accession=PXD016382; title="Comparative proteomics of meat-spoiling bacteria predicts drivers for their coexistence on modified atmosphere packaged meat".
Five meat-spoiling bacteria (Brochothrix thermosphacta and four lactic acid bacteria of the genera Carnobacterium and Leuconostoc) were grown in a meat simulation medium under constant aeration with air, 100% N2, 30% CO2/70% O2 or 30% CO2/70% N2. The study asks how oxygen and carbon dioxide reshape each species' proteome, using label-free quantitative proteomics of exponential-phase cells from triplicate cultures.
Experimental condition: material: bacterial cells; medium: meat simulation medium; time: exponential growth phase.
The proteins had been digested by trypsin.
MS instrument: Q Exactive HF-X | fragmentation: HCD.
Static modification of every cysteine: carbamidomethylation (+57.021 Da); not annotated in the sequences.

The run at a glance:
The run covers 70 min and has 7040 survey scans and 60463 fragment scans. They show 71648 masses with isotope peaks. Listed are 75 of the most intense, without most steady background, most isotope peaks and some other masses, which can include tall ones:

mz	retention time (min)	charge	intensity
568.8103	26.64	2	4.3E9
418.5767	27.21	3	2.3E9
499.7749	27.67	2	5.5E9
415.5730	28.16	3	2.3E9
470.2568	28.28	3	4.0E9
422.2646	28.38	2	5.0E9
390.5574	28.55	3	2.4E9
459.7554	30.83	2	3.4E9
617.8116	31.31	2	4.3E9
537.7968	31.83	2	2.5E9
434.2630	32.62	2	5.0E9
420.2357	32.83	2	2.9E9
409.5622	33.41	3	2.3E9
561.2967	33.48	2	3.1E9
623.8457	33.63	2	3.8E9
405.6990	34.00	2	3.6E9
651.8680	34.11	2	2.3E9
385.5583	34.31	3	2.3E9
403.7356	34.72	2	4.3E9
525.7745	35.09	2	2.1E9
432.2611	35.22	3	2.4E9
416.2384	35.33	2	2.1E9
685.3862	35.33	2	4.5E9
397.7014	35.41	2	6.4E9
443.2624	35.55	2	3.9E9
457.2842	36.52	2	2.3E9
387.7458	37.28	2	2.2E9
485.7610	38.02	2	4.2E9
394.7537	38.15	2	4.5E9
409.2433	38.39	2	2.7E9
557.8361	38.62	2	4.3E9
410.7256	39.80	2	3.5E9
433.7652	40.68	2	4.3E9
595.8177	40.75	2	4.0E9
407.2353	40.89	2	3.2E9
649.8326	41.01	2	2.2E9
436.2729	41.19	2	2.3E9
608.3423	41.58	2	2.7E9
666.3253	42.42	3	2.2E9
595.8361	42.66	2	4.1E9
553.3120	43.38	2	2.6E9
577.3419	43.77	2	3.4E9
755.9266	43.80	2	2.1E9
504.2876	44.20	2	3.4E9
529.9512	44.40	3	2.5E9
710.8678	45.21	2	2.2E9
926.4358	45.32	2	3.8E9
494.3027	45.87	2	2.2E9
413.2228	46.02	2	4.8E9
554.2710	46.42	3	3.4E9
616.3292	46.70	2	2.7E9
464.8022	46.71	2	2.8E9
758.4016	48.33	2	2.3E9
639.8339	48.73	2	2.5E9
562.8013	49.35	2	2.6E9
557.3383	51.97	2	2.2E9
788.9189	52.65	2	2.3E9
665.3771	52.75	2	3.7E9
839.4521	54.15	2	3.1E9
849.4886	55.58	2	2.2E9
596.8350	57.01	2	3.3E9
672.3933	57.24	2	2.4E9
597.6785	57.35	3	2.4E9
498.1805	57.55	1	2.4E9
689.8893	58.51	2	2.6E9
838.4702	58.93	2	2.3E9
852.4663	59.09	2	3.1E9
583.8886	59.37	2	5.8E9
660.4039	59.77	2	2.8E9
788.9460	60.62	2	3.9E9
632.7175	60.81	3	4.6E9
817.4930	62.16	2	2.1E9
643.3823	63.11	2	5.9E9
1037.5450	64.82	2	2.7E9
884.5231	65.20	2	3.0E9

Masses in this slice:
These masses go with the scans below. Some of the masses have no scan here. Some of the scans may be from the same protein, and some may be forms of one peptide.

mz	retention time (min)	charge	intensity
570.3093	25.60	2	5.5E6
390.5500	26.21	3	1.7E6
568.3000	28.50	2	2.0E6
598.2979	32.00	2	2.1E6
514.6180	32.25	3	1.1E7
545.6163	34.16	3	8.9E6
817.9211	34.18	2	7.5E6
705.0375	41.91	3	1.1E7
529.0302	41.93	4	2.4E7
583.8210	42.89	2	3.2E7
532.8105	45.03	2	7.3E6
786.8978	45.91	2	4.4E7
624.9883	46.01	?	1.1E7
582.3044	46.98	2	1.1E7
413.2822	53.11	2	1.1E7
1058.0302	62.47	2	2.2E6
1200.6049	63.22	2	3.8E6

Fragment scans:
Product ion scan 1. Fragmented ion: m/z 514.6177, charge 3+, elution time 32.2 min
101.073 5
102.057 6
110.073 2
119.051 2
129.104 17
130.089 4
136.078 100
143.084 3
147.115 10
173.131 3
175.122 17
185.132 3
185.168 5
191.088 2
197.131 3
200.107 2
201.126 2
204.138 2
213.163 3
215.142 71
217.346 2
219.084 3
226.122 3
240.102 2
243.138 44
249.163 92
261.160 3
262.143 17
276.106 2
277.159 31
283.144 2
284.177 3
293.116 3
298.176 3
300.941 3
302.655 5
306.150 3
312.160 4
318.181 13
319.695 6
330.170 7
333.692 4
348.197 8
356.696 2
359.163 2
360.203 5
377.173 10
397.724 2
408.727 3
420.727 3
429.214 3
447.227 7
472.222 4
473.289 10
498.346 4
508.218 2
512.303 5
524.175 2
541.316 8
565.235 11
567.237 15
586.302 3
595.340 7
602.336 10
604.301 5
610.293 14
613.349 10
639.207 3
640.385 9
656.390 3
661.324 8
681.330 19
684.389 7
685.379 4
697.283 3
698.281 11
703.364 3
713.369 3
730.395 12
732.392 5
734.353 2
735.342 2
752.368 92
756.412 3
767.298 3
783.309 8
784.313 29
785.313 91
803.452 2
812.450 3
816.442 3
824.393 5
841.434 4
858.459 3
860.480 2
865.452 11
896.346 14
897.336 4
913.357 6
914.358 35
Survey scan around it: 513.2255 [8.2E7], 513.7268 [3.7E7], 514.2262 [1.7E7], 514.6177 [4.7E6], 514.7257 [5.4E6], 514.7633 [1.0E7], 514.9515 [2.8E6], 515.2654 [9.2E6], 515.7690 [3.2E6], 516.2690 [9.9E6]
Peptide matches:
1. RLNAGTAQQELNAR	probable, 90%
From: Uncharacterized protein (CNY62_10190, A0A1D2LFL9)
Fragment assignments:
immonium Q: 101.073
immonium E: 102.057
y1: 175.122
b6-H2O 2+: 298.176
b7-H2O 2+: 333.692
y6-H2O 2+: 356.696
y3: 360.203
b8-H2O 2+: 397.724
y7-H2O 2+: 420.727
y4: 473.289
b5: 512.303
b6-H2O: 595.340
y5: 602.336
b6: 613.349
a7: 656.390
b7: 684.389
y6-NH3: 713.369
y6: 730.395
b8: 812.450
y7-NH3: 841.434
y7: 858.459
Probably mixed in: YLAAYEGNK, 2+, precursor 514.76. Ions: y1 147.115, y2 261.160, b2 277.159, y3 318.181, b3 348.197, y4 447.227, y5 610.293, y6 681.330, y7 752.368, y8 865.452

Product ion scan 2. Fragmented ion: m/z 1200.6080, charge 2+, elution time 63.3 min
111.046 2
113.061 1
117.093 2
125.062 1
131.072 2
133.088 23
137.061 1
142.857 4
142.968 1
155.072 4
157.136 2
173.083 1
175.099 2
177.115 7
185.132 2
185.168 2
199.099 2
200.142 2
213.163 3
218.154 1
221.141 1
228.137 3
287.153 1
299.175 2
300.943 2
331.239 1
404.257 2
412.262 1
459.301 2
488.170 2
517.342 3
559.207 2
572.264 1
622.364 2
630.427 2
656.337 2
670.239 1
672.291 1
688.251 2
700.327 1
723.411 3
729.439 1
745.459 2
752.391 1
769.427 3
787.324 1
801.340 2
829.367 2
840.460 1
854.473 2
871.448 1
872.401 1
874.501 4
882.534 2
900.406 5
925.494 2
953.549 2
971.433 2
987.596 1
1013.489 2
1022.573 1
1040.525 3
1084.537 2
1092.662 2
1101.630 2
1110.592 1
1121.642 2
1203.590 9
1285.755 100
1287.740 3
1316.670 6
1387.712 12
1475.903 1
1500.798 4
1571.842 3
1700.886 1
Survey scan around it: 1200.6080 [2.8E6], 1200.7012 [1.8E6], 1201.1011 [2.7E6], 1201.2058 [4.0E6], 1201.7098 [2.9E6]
Peptide matches:
1. IVEDDQEAIAIYDAMTYQIAK	secure, 99%
From: Probable butyrate kinase (buk, A0A2X0QIZ3)
Fragment assignments:
a2: 185.168
y2-H2O: 200.142
b2: 213.163
y2: 218.154
y3: 331.239
y4: 459.301
int. EDDQ: 488.170
b5: 572.264
y5: 622.364
b6: 700.327
y6: 723.411
b7: 829.367
b8: 900.406
y8: 925.494
b9: 1013.489
y9: 1040.525
b10: 1084.537
y10: 1203.590
y11: 1316.670
y12: 1387.712
y13: 1500.798
y14: 1571.842
y15: 1700.886

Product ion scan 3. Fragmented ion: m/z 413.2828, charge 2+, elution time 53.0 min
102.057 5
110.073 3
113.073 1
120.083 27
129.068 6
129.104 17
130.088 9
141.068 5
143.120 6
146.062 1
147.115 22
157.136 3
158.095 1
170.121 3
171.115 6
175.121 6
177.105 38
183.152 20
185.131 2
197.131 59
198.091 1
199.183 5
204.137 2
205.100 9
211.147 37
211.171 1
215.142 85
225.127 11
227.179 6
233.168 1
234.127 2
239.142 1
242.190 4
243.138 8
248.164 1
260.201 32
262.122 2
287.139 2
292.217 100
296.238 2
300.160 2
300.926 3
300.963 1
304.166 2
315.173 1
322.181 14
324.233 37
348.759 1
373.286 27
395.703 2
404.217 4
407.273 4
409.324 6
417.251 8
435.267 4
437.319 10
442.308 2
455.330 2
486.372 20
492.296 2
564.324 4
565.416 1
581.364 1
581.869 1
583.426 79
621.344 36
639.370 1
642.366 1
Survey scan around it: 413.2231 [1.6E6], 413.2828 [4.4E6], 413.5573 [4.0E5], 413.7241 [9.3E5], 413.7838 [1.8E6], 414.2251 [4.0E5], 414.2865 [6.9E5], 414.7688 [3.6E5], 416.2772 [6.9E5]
Peptide matches:
1. ELPLILK	secure, 99%
From: Probable butyrate kinase (buk, A0A2X0QIZ3)
Fragment assignments:
a1: 102.057
y1-H2O: 129.104
y1-NH3: 130.088
y1: 147.115
int. LP-CO: 183.152
int. LI-CO: 199.183
int. LP: 211.147
a2: 215.142
b2-H2O: 225.127
int. LI: 227.179
y2-H2O: 242.190
b2: 243.138
y2: 260.201
y5 2+: 292.217
b3-H2O: 322.181
int. LPL: 324.233
y6 2+: 348.759
y3: 373.286
b4-H2O: 435.267
int. LPLI: 437.319
y4: 486.372
y5: 583.426

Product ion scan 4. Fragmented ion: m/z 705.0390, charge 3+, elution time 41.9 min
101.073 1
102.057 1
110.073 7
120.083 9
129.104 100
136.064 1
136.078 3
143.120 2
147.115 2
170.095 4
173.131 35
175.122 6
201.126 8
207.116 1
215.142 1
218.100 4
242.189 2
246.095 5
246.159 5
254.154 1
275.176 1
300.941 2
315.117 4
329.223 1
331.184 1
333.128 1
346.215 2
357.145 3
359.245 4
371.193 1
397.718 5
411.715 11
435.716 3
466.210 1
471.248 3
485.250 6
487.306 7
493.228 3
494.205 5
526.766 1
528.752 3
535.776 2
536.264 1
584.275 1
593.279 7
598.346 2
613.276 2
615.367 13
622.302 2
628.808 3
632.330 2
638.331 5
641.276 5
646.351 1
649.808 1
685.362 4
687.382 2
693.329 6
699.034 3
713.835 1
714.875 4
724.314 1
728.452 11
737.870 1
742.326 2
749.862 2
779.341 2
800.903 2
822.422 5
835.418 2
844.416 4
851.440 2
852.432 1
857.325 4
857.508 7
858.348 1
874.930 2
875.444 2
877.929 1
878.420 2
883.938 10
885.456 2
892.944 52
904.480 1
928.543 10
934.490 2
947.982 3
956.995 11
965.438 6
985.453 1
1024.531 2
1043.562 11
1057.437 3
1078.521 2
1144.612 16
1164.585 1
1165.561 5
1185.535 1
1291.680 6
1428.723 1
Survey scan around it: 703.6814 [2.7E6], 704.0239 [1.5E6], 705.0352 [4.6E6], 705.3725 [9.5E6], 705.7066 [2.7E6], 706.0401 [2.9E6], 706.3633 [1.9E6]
Peptide matches:
1. SIKPSGDHFTDAEIQQIAR	secure, 99%
From: Uncharacterized protein (CNY62_10190, A0A1D2LFL9)
Fragment assignments:
immonium Q: 101.073
immonium E: 102.057
immonium H: 110.073
immonium F: 120.083
a2: 173.131
y1: 175.122
b2: 201.126
int. IK: 242.189
y2: 246.159
b3: 329.223
int. PSGD: 357.145
y3: 359.245
b8 2+: 411.715
b9 2+: 485.250
y4: 487.306
int. PSGDH: 494.205
b10-H2O 2+: 526.766
b10 2+: 535.776
y5: 615.367
b12 2+: 628.808
y17 3+: 638.331
int. PSGDHF: 641.276
y11 2+: 646.351
b7: 685.362
b13 2+: 693.329
precursor-H2O 3+: 699.034
y12 2+: 714.875
y6: 728.452
y14 2+: 800.903
b8: 822.422
y15-H2O 2+: 835.418
y15 2+: 844.416
b16 2+: 877.929
y16-H2O 2+: 883.938
y16 2+: 892.944
y8: 928.543
y17-H2O 2+: 947.982
y17 2+: 956.995
y9: 1043.562
y10: 1144.612
y11: 1291.680
Probably mixed in: NMSISVNEEMEK, 2+, precursor 705.83. Ions: y1 147.115, b2 246.095, b3 333.128, y8 965.438, y9 1078.521, y10 1165.561

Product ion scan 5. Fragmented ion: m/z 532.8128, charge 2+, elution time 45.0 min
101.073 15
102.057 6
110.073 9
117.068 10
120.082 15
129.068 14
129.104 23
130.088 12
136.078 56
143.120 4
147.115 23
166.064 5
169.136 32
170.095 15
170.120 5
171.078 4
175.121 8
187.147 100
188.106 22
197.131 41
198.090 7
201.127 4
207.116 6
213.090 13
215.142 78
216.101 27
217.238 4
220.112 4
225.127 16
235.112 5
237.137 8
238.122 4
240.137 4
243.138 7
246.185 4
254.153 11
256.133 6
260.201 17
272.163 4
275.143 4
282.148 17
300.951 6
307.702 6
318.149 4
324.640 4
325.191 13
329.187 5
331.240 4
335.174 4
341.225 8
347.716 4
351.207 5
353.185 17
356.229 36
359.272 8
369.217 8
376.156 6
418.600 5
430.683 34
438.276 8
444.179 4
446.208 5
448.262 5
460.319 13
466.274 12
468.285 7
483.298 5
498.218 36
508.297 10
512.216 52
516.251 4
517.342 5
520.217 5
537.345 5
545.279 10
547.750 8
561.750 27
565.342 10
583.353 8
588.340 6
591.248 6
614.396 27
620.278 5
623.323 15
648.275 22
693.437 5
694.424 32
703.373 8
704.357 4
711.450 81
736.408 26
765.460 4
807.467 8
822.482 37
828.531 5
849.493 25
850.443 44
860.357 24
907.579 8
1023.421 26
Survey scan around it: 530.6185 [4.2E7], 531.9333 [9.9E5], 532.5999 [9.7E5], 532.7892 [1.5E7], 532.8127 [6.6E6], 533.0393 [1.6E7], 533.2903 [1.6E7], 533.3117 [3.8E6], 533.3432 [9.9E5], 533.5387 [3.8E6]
Peptide matches:
1. EIGAYATVLK	secure, 98%
From: Probable butyrate kinase (buk, A0A2X0QIZ3)
Fragment assignments:
a1: 102.057
y1-H2O: 129.104
y1-NH3: 130.088
immonium Y: 136.078
y1: 147.115
a2: 215.142
b2-H2O: 225.127
b2: 243.138
y2: 260.201
a3: 272.163
b3-H2O: 282.148
y6 2+: 347.716
b4-H2O: 353.185
y3: 359.272
y4: 460.319
y9 2+: 468.285
b5-H2O: 516.251
y6: 694.424
y7: 765.460
y8: 822.482
Probably mixed in: GMHGHGAPDYVVPVPPGTIVK, 4+, precursor 532.79. Ions: y2 246.185, y5 517.342, b5 520.217, y6 614.396, b7 648.275, y7 711.450, b9 860.357, y9 907.579, b10 1023.421

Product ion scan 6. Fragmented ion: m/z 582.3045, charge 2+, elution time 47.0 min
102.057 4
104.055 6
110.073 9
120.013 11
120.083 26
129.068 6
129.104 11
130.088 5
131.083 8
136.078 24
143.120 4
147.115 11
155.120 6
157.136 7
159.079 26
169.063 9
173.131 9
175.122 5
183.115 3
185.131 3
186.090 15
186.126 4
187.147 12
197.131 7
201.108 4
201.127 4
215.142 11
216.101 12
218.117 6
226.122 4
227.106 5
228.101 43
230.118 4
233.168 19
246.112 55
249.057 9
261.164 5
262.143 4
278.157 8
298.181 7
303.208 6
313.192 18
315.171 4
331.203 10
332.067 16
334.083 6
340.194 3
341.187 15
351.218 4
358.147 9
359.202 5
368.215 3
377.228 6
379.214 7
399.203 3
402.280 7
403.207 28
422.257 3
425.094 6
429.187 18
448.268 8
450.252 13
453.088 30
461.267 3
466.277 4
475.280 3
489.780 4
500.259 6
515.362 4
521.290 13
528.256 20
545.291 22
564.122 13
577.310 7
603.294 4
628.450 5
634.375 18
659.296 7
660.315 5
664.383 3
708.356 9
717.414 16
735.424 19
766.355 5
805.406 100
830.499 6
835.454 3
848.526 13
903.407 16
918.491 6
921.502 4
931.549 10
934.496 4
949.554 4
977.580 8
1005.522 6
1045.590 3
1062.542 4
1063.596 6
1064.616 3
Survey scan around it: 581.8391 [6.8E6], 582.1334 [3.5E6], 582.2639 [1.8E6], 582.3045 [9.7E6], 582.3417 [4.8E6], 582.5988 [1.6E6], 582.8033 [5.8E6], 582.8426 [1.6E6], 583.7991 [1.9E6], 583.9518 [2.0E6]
Peptide matches:
1. TGSLPMEAVMK	secure, 99%
From: Probable butyrate kinase (buk, A0A2X0QIZ3)
Fragment assignments:
immonium E: 102.057
immonium M: 104.055
y1-H2O: 129.104
y1-NH3: 130.088
a2: 131.083
y1: 147.115
b2: 159.079
a3: 218.117
b3-H2O: 228.101
b3: 246.112
y2: 278.157
int. SLP: 298.181
a4: 331.203
b4-H2O: 341.187
int. PME: 358.147
b4: 359.202
y3: 377.228
y7 2+: 403.207
int. PMEA: 429.187
y4: 448.268
int. PMEAV: 528.256
y5: 577.310
int. PMEAVM: 659.296
y6: 708.356
y7: 805.406
y8: 918.491
y9: 1005.522
y10: 1062.542

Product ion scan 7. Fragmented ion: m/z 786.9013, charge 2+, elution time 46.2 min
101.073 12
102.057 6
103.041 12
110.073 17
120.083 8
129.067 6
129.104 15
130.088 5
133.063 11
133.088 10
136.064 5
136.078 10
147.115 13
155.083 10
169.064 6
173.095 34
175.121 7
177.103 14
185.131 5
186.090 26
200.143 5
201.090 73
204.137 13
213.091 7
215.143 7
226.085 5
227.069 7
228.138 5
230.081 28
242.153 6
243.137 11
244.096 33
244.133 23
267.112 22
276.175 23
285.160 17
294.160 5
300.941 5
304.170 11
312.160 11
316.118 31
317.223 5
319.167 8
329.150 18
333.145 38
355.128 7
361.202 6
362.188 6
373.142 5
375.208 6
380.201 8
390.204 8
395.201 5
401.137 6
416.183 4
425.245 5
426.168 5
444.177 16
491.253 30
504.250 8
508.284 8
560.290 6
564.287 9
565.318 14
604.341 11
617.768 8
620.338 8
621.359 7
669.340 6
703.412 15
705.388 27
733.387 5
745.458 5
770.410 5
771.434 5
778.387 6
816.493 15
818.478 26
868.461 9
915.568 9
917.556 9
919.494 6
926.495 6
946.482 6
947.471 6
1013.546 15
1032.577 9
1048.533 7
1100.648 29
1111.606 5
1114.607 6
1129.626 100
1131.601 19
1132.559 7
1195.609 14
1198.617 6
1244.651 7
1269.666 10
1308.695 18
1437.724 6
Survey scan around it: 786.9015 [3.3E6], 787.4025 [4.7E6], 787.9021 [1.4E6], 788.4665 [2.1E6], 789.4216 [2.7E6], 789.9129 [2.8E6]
Peptide matches:
1. AEDQPDVLTITADGK	secure, 99%
From: Uncharacterized protein (CNY62_10190, A0A1D2LFL9)
Fragment assignments:
immonium Q: 101.073
immonium E: 102.057
y1-H2O: 129.104
y1-NH3: 130.088
y1: 147.115
a2: 173.095
b2: 201.090
y2: 204.137
int. ADG: 244.096
int. PDV: 312.160
b3: 316.118
y3: 319.167
int. EDQ-H2O: 355.128
int. EDQ: 373.142
y4: 390.204
a4: 416.183
int. PDVL: 425.245
b4-H2O: 426.168
b4: 444.177
y5: 491.253
y11 2+: 565.318
y6: 604.341
y12-H2O 2+: 620.338
y7: 705.388
precursor-NH3 2+: 778.387
y8: 818.478
y10: 1032.577
y11-H2O: 1111.606
y11: 1129.626

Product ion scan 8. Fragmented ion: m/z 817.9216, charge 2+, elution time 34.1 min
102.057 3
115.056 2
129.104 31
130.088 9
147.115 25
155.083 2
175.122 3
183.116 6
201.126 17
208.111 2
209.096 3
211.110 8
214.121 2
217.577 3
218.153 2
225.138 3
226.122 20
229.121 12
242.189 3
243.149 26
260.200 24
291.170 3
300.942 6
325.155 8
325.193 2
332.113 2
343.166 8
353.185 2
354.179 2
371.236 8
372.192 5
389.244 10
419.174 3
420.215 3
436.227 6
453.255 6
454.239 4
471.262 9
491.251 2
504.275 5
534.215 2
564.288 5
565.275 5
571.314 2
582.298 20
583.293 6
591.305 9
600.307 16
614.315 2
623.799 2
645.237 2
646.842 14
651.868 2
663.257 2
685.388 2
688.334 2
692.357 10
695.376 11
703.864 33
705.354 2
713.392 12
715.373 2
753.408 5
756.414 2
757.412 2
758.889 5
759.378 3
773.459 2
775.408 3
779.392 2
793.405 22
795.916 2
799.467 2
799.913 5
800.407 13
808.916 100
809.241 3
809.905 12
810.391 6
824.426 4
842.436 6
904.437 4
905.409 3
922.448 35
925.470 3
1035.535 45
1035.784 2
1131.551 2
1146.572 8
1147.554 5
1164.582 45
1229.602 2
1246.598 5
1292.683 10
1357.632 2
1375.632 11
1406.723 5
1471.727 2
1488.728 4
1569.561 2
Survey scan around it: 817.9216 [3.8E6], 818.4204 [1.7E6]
Peptide matches:
1. EVNKEIETTSDEIK	secure, 99%
From: Uncharacterized protein (CNY62_10190, A0A1D2LFL9)
Fragment assignments:
a1: 102.057
y1-H2O: 129.104
y1-NH3: 130.088
y1: 147.115
a2: 201.126
b2-H2O: 211.110
int. VN: 214.121
b2: 229.121
y2-H2O: 242.189
int. NK: 243.149
y2: 260.200
b3-H2O: 325.155
int. SDE: 332.113
b3: 343.166
int. NKE-H2O: 354.179
y3-H2O: 371.236
int. NKE: 372.192
y3: 389.244
b4-H2O: 453.255
b4-NH3: 454.239
b4: 471.262
y4: 504.275
b5-H2O: 582.298
y5: 591.305
b5: 600.307
b11 2+: 623.799
y11 2+: 646.842
y6: 692.357
b6-H2O: 695.376
y12 2+: 703.864
b6: 713.392
y7: 793.405
precursor-H2O 2+: 808.916
b7-H2O: 824.426
b7: 842.436
y8-H2O: 904.437
y8: 922.448
b8-H2O: 925.470
y9: 1035.535
y10-H2O: 1146.572
y10-NH3: 1147.554
y10: 1164.582
b11: 1246.598
y11: 1292.683
b12-H2O: 1357.632
b12: 1375.632
y12: 1406.723
b13: 1488.728

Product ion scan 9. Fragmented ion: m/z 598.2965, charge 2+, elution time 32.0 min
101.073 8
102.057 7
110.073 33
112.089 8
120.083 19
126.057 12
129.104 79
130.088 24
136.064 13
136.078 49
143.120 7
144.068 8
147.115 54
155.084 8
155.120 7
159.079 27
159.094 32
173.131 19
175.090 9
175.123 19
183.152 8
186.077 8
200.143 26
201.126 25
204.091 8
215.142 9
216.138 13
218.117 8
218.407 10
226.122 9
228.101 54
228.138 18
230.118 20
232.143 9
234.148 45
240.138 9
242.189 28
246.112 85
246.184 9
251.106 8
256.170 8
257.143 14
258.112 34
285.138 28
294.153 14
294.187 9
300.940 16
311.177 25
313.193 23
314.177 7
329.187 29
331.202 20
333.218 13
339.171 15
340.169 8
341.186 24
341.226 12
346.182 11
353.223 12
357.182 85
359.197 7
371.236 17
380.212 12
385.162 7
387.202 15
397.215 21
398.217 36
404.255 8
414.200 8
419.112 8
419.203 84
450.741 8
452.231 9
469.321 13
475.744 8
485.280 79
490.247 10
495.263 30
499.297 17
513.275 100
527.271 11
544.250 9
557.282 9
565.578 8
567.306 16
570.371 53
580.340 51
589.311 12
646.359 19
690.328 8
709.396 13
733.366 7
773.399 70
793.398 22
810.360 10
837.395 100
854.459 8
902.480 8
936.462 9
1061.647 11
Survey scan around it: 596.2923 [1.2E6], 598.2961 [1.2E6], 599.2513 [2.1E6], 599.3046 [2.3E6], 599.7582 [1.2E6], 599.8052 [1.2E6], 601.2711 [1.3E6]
Compared with scan 6, this peptide measures about 31.98 Da heavier. The peaks in common include scan 6's b2, b3, b4 and y1. Moved by the same mass, divided by the ion's charge: that scan's y7 to 837.395, y7 2+ to 419.203.
Peptide matches:
1. TGSLPM(ox)EAVM(ox)K	secure, 98%
From: Probable butyrate kinase (buk, A0A2X0QIZ3)
Fragment assignments:
immonium E: 102.057
y1-H2O: 129.104
y1-NH3: 130.088
y1: 147.115
b2: 159.079
a3: 218.117
b3-H2O: 228.101
b3: 246.112
y2: 294.153
a4: 331.202
b4-H2O: 341.186
b4: 359.197
y7-CH4SO 2+: 387.202
y7 2+: 419.203
y8 2+: 475.744
int. PM(ox)EAV: 544.250
y7-CH4SO: 773.399
y7: 837.395

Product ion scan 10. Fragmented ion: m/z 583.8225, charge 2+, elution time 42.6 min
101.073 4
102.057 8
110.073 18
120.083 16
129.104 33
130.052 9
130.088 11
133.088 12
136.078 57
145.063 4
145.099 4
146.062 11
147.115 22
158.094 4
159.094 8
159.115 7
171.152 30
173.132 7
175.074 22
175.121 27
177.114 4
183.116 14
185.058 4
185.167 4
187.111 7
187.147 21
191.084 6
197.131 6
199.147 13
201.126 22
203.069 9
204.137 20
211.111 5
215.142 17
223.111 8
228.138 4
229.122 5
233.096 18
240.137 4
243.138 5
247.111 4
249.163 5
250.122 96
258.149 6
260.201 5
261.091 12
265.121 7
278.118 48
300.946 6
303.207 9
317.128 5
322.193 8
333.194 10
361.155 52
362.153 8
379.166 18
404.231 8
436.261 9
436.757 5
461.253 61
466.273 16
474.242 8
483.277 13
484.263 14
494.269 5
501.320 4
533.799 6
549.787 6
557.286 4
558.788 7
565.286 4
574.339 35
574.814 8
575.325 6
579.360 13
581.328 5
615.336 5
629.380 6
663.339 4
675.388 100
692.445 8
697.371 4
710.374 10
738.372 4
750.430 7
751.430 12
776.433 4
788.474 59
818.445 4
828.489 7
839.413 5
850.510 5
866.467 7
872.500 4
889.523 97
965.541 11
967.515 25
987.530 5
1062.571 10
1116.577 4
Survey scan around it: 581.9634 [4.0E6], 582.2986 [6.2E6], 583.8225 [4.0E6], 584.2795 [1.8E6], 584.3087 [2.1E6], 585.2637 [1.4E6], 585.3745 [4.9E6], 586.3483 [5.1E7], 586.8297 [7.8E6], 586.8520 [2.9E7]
Peptide matches:
1. NYTITLGASAR	secure, 99%
From: Large ribosomal subunit protein bL33 (rpmG, A0A1D2KGP9)
Fragment assignments:
immonium Y: 136.078
y1-NH3: 158.094
y1: 175.121
int. TI-CO: 187.147
int. TI-H2O: 197.131
int. TI: 215.142
int. YT-H2O: 247.111
a2: 250.122
b2-NH3: 261.091
int. YT: 265.121
b2: 278.118
y3: 333.194
b3-H2O: 361.155
b3: 379.166
y4: 404.231
y9-H2O 2+: 436.261
y9-NH3 2+: 436.757
y5: 461.253
b4-H2O: 474.242
y6: 574.339
precursor-H2O 2+: 574.814
y7: 675.388
y8: 788.474
y9-NH3: 872.500
y9: 889.523

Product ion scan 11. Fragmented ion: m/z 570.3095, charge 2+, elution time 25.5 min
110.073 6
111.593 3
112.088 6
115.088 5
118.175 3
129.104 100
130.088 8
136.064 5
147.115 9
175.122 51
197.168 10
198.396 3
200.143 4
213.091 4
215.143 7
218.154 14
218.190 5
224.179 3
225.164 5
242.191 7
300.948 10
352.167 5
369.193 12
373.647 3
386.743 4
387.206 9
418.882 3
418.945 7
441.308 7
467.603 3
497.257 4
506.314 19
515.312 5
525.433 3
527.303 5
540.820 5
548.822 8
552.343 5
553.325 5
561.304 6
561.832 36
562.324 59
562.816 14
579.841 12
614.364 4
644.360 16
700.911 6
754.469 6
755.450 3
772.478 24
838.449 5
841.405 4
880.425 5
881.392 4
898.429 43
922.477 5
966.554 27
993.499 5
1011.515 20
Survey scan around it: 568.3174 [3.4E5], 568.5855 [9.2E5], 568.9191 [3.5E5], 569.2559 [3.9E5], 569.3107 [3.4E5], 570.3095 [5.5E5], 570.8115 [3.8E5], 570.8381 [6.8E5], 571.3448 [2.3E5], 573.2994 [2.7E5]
Peptide matches:
1. KIGTTYEEAK	probable, 90%
From: Probable butyrate kinase (buk, A0A2X0QIZ3)
Fragment assignments:
y1-H2O: 129.104
y1-NH3: 130.088
y1: 147.115
y2-H2O: 200.143
y2: 218.154
b2-H2O: 224.179
b2-NH3: 225.164
b2: 242.191
b9 2+: 497.257
precursor-H2O 2+: 561.304
y7: 841.405
y8-H2O: 880.425
y8: 898.429
b9: 993.499
y9: 1011.515

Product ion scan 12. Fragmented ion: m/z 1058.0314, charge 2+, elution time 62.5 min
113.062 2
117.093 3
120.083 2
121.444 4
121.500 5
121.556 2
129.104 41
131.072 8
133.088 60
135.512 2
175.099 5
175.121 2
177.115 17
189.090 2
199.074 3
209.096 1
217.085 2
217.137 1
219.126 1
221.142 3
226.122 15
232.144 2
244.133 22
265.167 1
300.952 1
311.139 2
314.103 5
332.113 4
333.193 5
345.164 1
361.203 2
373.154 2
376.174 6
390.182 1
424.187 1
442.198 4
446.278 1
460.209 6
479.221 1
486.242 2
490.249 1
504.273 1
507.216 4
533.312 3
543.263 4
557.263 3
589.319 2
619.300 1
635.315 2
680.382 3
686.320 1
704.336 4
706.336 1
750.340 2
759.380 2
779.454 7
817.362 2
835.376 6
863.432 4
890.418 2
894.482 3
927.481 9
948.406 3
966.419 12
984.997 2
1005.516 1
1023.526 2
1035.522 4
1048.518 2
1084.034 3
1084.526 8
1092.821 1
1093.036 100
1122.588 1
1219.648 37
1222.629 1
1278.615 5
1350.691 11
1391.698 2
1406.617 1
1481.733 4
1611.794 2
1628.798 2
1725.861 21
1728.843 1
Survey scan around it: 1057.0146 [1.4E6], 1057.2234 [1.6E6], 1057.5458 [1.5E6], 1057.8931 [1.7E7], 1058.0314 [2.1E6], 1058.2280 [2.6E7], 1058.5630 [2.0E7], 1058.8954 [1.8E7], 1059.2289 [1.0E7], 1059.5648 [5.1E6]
Peptide matches:
1. QGGFLGYLGTDSLTDVEWR via the M+1 peak	probable, 90%
From: Probable butyrate kinase (buk, A0A2X0QIZ3)
Fragment assignments:
immonium F: 120.083
y1: 175.121
y2: 361.203
b4-NH3: 373.154
b4: 390.182
b5-NH3: 486.242
y3: 490.249
b6-NH3: 543.263
y4: 589.319
b7-NH3: 706.336
y16-H2O 2+: 927.481
y18-NH3 2+: 984.997
y8: 1005.516
precursor-H2O 2+: 1048.518
y11: 1278.615
y12: 1391.698
y14: 1611.794

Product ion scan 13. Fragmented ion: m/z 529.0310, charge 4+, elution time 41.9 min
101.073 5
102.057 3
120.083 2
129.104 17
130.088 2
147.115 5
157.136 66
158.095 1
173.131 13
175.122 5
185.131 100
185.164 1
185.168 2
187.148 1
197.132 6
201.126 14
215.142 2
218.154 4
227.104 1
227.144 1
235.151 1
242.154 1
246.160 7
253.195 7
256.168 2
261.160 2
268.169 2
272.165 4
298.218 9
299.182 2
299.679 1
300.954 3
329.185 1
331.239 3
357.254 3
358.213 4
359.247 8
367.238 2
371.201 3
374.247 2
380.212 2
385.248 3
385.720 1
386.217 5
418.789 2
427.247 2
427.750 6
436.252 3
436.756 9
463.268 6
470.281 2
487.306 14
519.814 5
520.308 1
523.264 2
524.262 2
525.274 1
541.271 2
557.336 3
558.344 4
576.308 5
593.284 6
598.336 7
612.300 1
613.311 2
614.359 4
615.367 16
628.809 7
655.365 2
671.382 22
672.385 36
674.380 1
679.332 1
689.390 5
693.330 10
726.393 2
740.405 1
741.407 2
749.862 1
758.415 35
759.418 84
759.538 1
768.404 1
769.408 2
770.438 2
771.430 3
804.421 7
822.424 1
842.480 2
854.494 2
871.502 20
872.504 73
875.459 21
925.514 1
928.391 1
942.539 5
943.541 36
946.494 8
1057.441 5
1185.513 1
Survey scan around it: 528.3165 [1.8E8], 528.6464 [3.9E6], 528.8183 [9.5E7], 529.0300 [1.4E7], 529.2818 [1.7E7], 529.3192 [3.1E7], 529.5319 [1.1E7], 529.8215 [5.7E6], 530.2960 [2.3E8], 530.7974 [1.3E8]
The same neutral mass as scan 4, at another charge and at about the same time. Shared peaks include scan 4's b8, b12 2+, b13 2+, y1, y2, y3, y4 and y5.
Peptide matches:
1. SIKPSGDHFTDAEIQQIAR	probable, 90%
From: Uncharacterized protein (CNY62_10190, A0A1D2LFL9)
Fragment assignments:
immonium Q: 101.073
immonium E: 102.057
immonium F: 120.083
y1-NH3: 158.095
a2: 173.131
y1: 175.122
b2: 201.126
y2: 246.160
y3: 359.247
y4-NH3: 470.281
y4: 487.306
b11 2+: 593.284
y5-NH3: 598.336
y5: 615.367
b12 2+: 628.809
b13 2+: 693.330
b8: 822.424
Probably mixed in: IALSGGPELAK, 2+, precursor 528.32. Ions: y1 147.115, b2 185.131, y2 218.154, b3 298.218, y3 331.239, b4 385.248, y5 557.336, y6 614.359, y7 671.382, y8 758.415, y9 871.502, y10 942.539

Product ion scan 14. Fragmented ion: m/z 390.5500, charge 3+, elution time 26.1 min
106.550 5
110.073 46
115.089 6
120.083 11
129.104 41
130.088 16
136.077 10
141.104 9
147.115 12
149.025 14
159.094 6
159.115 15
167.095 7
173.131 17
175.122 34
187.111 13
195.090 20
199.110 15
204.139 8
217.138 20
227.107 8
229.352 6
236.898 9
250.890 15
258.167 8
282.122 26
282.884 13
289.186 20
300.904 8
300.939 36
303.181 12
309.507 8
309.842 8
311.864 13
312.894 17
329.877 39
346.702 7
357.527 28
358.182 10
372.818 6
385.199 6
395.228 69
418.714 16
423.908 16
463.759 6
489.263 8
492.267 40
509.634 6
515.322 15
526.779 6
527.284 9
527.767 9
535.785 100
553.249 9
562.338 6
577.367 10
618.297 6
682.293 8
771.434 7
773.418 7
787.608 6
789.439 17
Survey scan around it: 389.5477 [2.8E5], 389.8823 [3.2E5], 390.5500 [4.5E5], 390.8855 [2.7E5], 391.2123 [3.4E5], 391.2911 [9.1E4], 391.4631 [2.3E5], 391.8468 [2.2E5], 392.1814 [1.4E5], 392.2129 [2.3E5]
Peptide matches:
1. VSGHPDFVRR	secure, 99%
From: Probable butyrate kinase (buk, A0A2X0QIZ3)
Fragment assignments:
immonium H: 110.073
immonium F: 120.083
a2: 159.115
int. GH-CO: 167.095
y1: 175.122
b2: 187.111
int. GH: 195.090
int. SGH: 282.122
y4 2+: 289.186
y7 3+: 309.507
y7 3+ 13C: 309.842
y5 2+: 346.702
y9 3+: 357.527
y6 2+: 395.228
y7 2+: 463.759
b9-H2O 2+: 489.263
y8 2+: 492.267
y9-H2O 2+: 526.779
y9 2+: 535.785
y4: 577.367
y6-H2O: 771.434
y6: 789.439

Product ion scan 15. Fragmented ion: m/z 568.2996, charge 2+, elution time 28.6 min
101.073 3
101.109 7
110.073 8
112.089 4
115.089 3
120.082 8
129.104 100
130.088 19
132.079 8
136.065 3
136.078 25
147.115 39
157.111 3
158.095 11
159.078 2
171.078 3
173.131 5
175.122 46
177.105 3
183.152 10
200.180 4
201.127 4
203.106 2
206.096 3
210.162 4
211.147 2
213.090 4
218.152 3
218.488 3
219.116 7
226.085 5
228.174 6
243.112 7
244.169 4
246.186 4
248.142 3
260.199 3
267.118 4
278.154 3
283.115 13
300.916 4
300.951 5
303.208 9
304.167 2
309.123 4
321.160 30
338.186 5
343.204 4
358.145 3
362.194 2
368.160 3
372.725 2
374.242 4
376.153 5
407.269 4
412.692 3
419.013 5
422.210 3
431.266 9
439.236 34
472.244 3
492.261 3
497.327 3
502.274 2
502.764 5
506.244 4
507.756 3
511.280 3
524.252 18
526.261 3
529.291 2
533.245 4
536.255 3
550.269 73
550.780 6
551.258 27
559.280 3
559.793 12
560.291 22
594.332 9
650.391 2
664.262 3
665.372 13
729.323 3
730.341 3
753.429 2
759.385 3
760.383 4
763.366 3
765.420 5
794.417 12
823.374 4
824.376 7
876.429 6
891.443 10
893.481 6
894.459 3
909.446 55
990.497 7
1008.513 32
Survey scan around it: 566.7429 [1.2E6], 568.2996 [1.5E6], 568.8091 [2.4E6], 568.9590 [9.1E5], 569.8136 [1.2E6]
Peptide matches:
1. NQQDKDFIK	probable, 90%
From: Lipoprotein (CNY62_11720, A0A1D2LD85)
Fragment assignments:
immonium Q: 101.073
immonium K: 101.109
immonium F: 120.082
y1-H2O: 129.104
y1-NH3: 130.088
y1: 147.115
b2-NH3: 226.085
b2: 243.112
y2: 260.199
y3: 407.269
y8-H2O 2+: 502.274
y8-NH3 2+: 502.764
y8 2+: 511.280
y5: 650.391
b6: 729.323
y6: 765.420
y7: 893.481
Probably mixed in: KVDEAYGAGVK, 2+, precursor 568.81. Ions: b2 228.174, y2 246.186, y3 303.208, b3 343.204, y4 374.242, y5 431.266, b4 472.244, y6 594.332, y7 665.372, b7 763.366, y8 794.417, y9 909.446, b10 990.497, y10 1008.513

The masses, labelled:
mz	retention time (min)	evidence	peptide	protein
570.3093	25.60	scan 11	KIGTTYEEAK	buk
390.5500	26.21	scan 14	VSGHPDFVRR	buk
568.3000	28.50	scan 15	NQQDKDFIK	Lipoprotein (A0A1D2LD85)
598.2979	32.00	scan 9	TGSLPM(ox)EAVM(ox)K	buk
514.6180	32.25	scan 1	RLNAGTAQQELNAR	Uncharacterized protein (A0A1D2LFL9)
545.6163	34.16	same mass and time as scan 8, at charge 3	EVNKEIETTSDEIK	Uncharacterized protein (A0A1D2LFL9)
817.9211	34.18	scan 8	EVNKEIETTSDEIK	Uncharacterized protein (A0A1D2LFL9)
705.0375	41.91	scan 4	SIKPSGDHFTDAEIQQIAR	Uncharacterized protein (A0A1D2LFL9)
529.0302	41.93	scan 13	SIKPSGDHFTDAEIQQIAR	Uncharacterized protein (A0A1D2LFL9)
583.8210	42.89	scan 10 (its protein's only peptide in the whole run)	NYTITLGASAR	rpmG (rests on one peptide)
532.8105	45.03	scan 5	EIGAYATVLK	buk
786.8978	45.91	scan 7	AEDQPDVLTITADGK	Uncharacterized protein (A0A1D2LFL9)
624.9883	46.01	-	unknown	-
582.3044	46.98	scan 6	TGSLPMEAVMK	buk
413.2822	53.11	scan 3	ELPLILK	buk
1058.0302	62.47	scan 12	QGGFLGYLGTDSLTDVEWR via the M+1 peak	buk
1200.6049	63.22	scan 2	IVEDDQEAIAIYDAMTYQIAK	buk

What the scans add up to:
- Scans 1, 4, 7, 8 and 13: 4 peptides of Uncharacterized protein (CNY62_10190, A0A1D2LFL9). These scans cover residues 88-101, 279-293, 299-317 and 331-344 of its 356 residues.
- Scans 2, 3, 5, 6, 9, 11, 12 and 14: 7 peptides of Probable butyrate kinase (buk, A0A2X0QIZ3). These scans cover residues 152-161, 179-188, 226-236 and 247-303 of its 373 residues.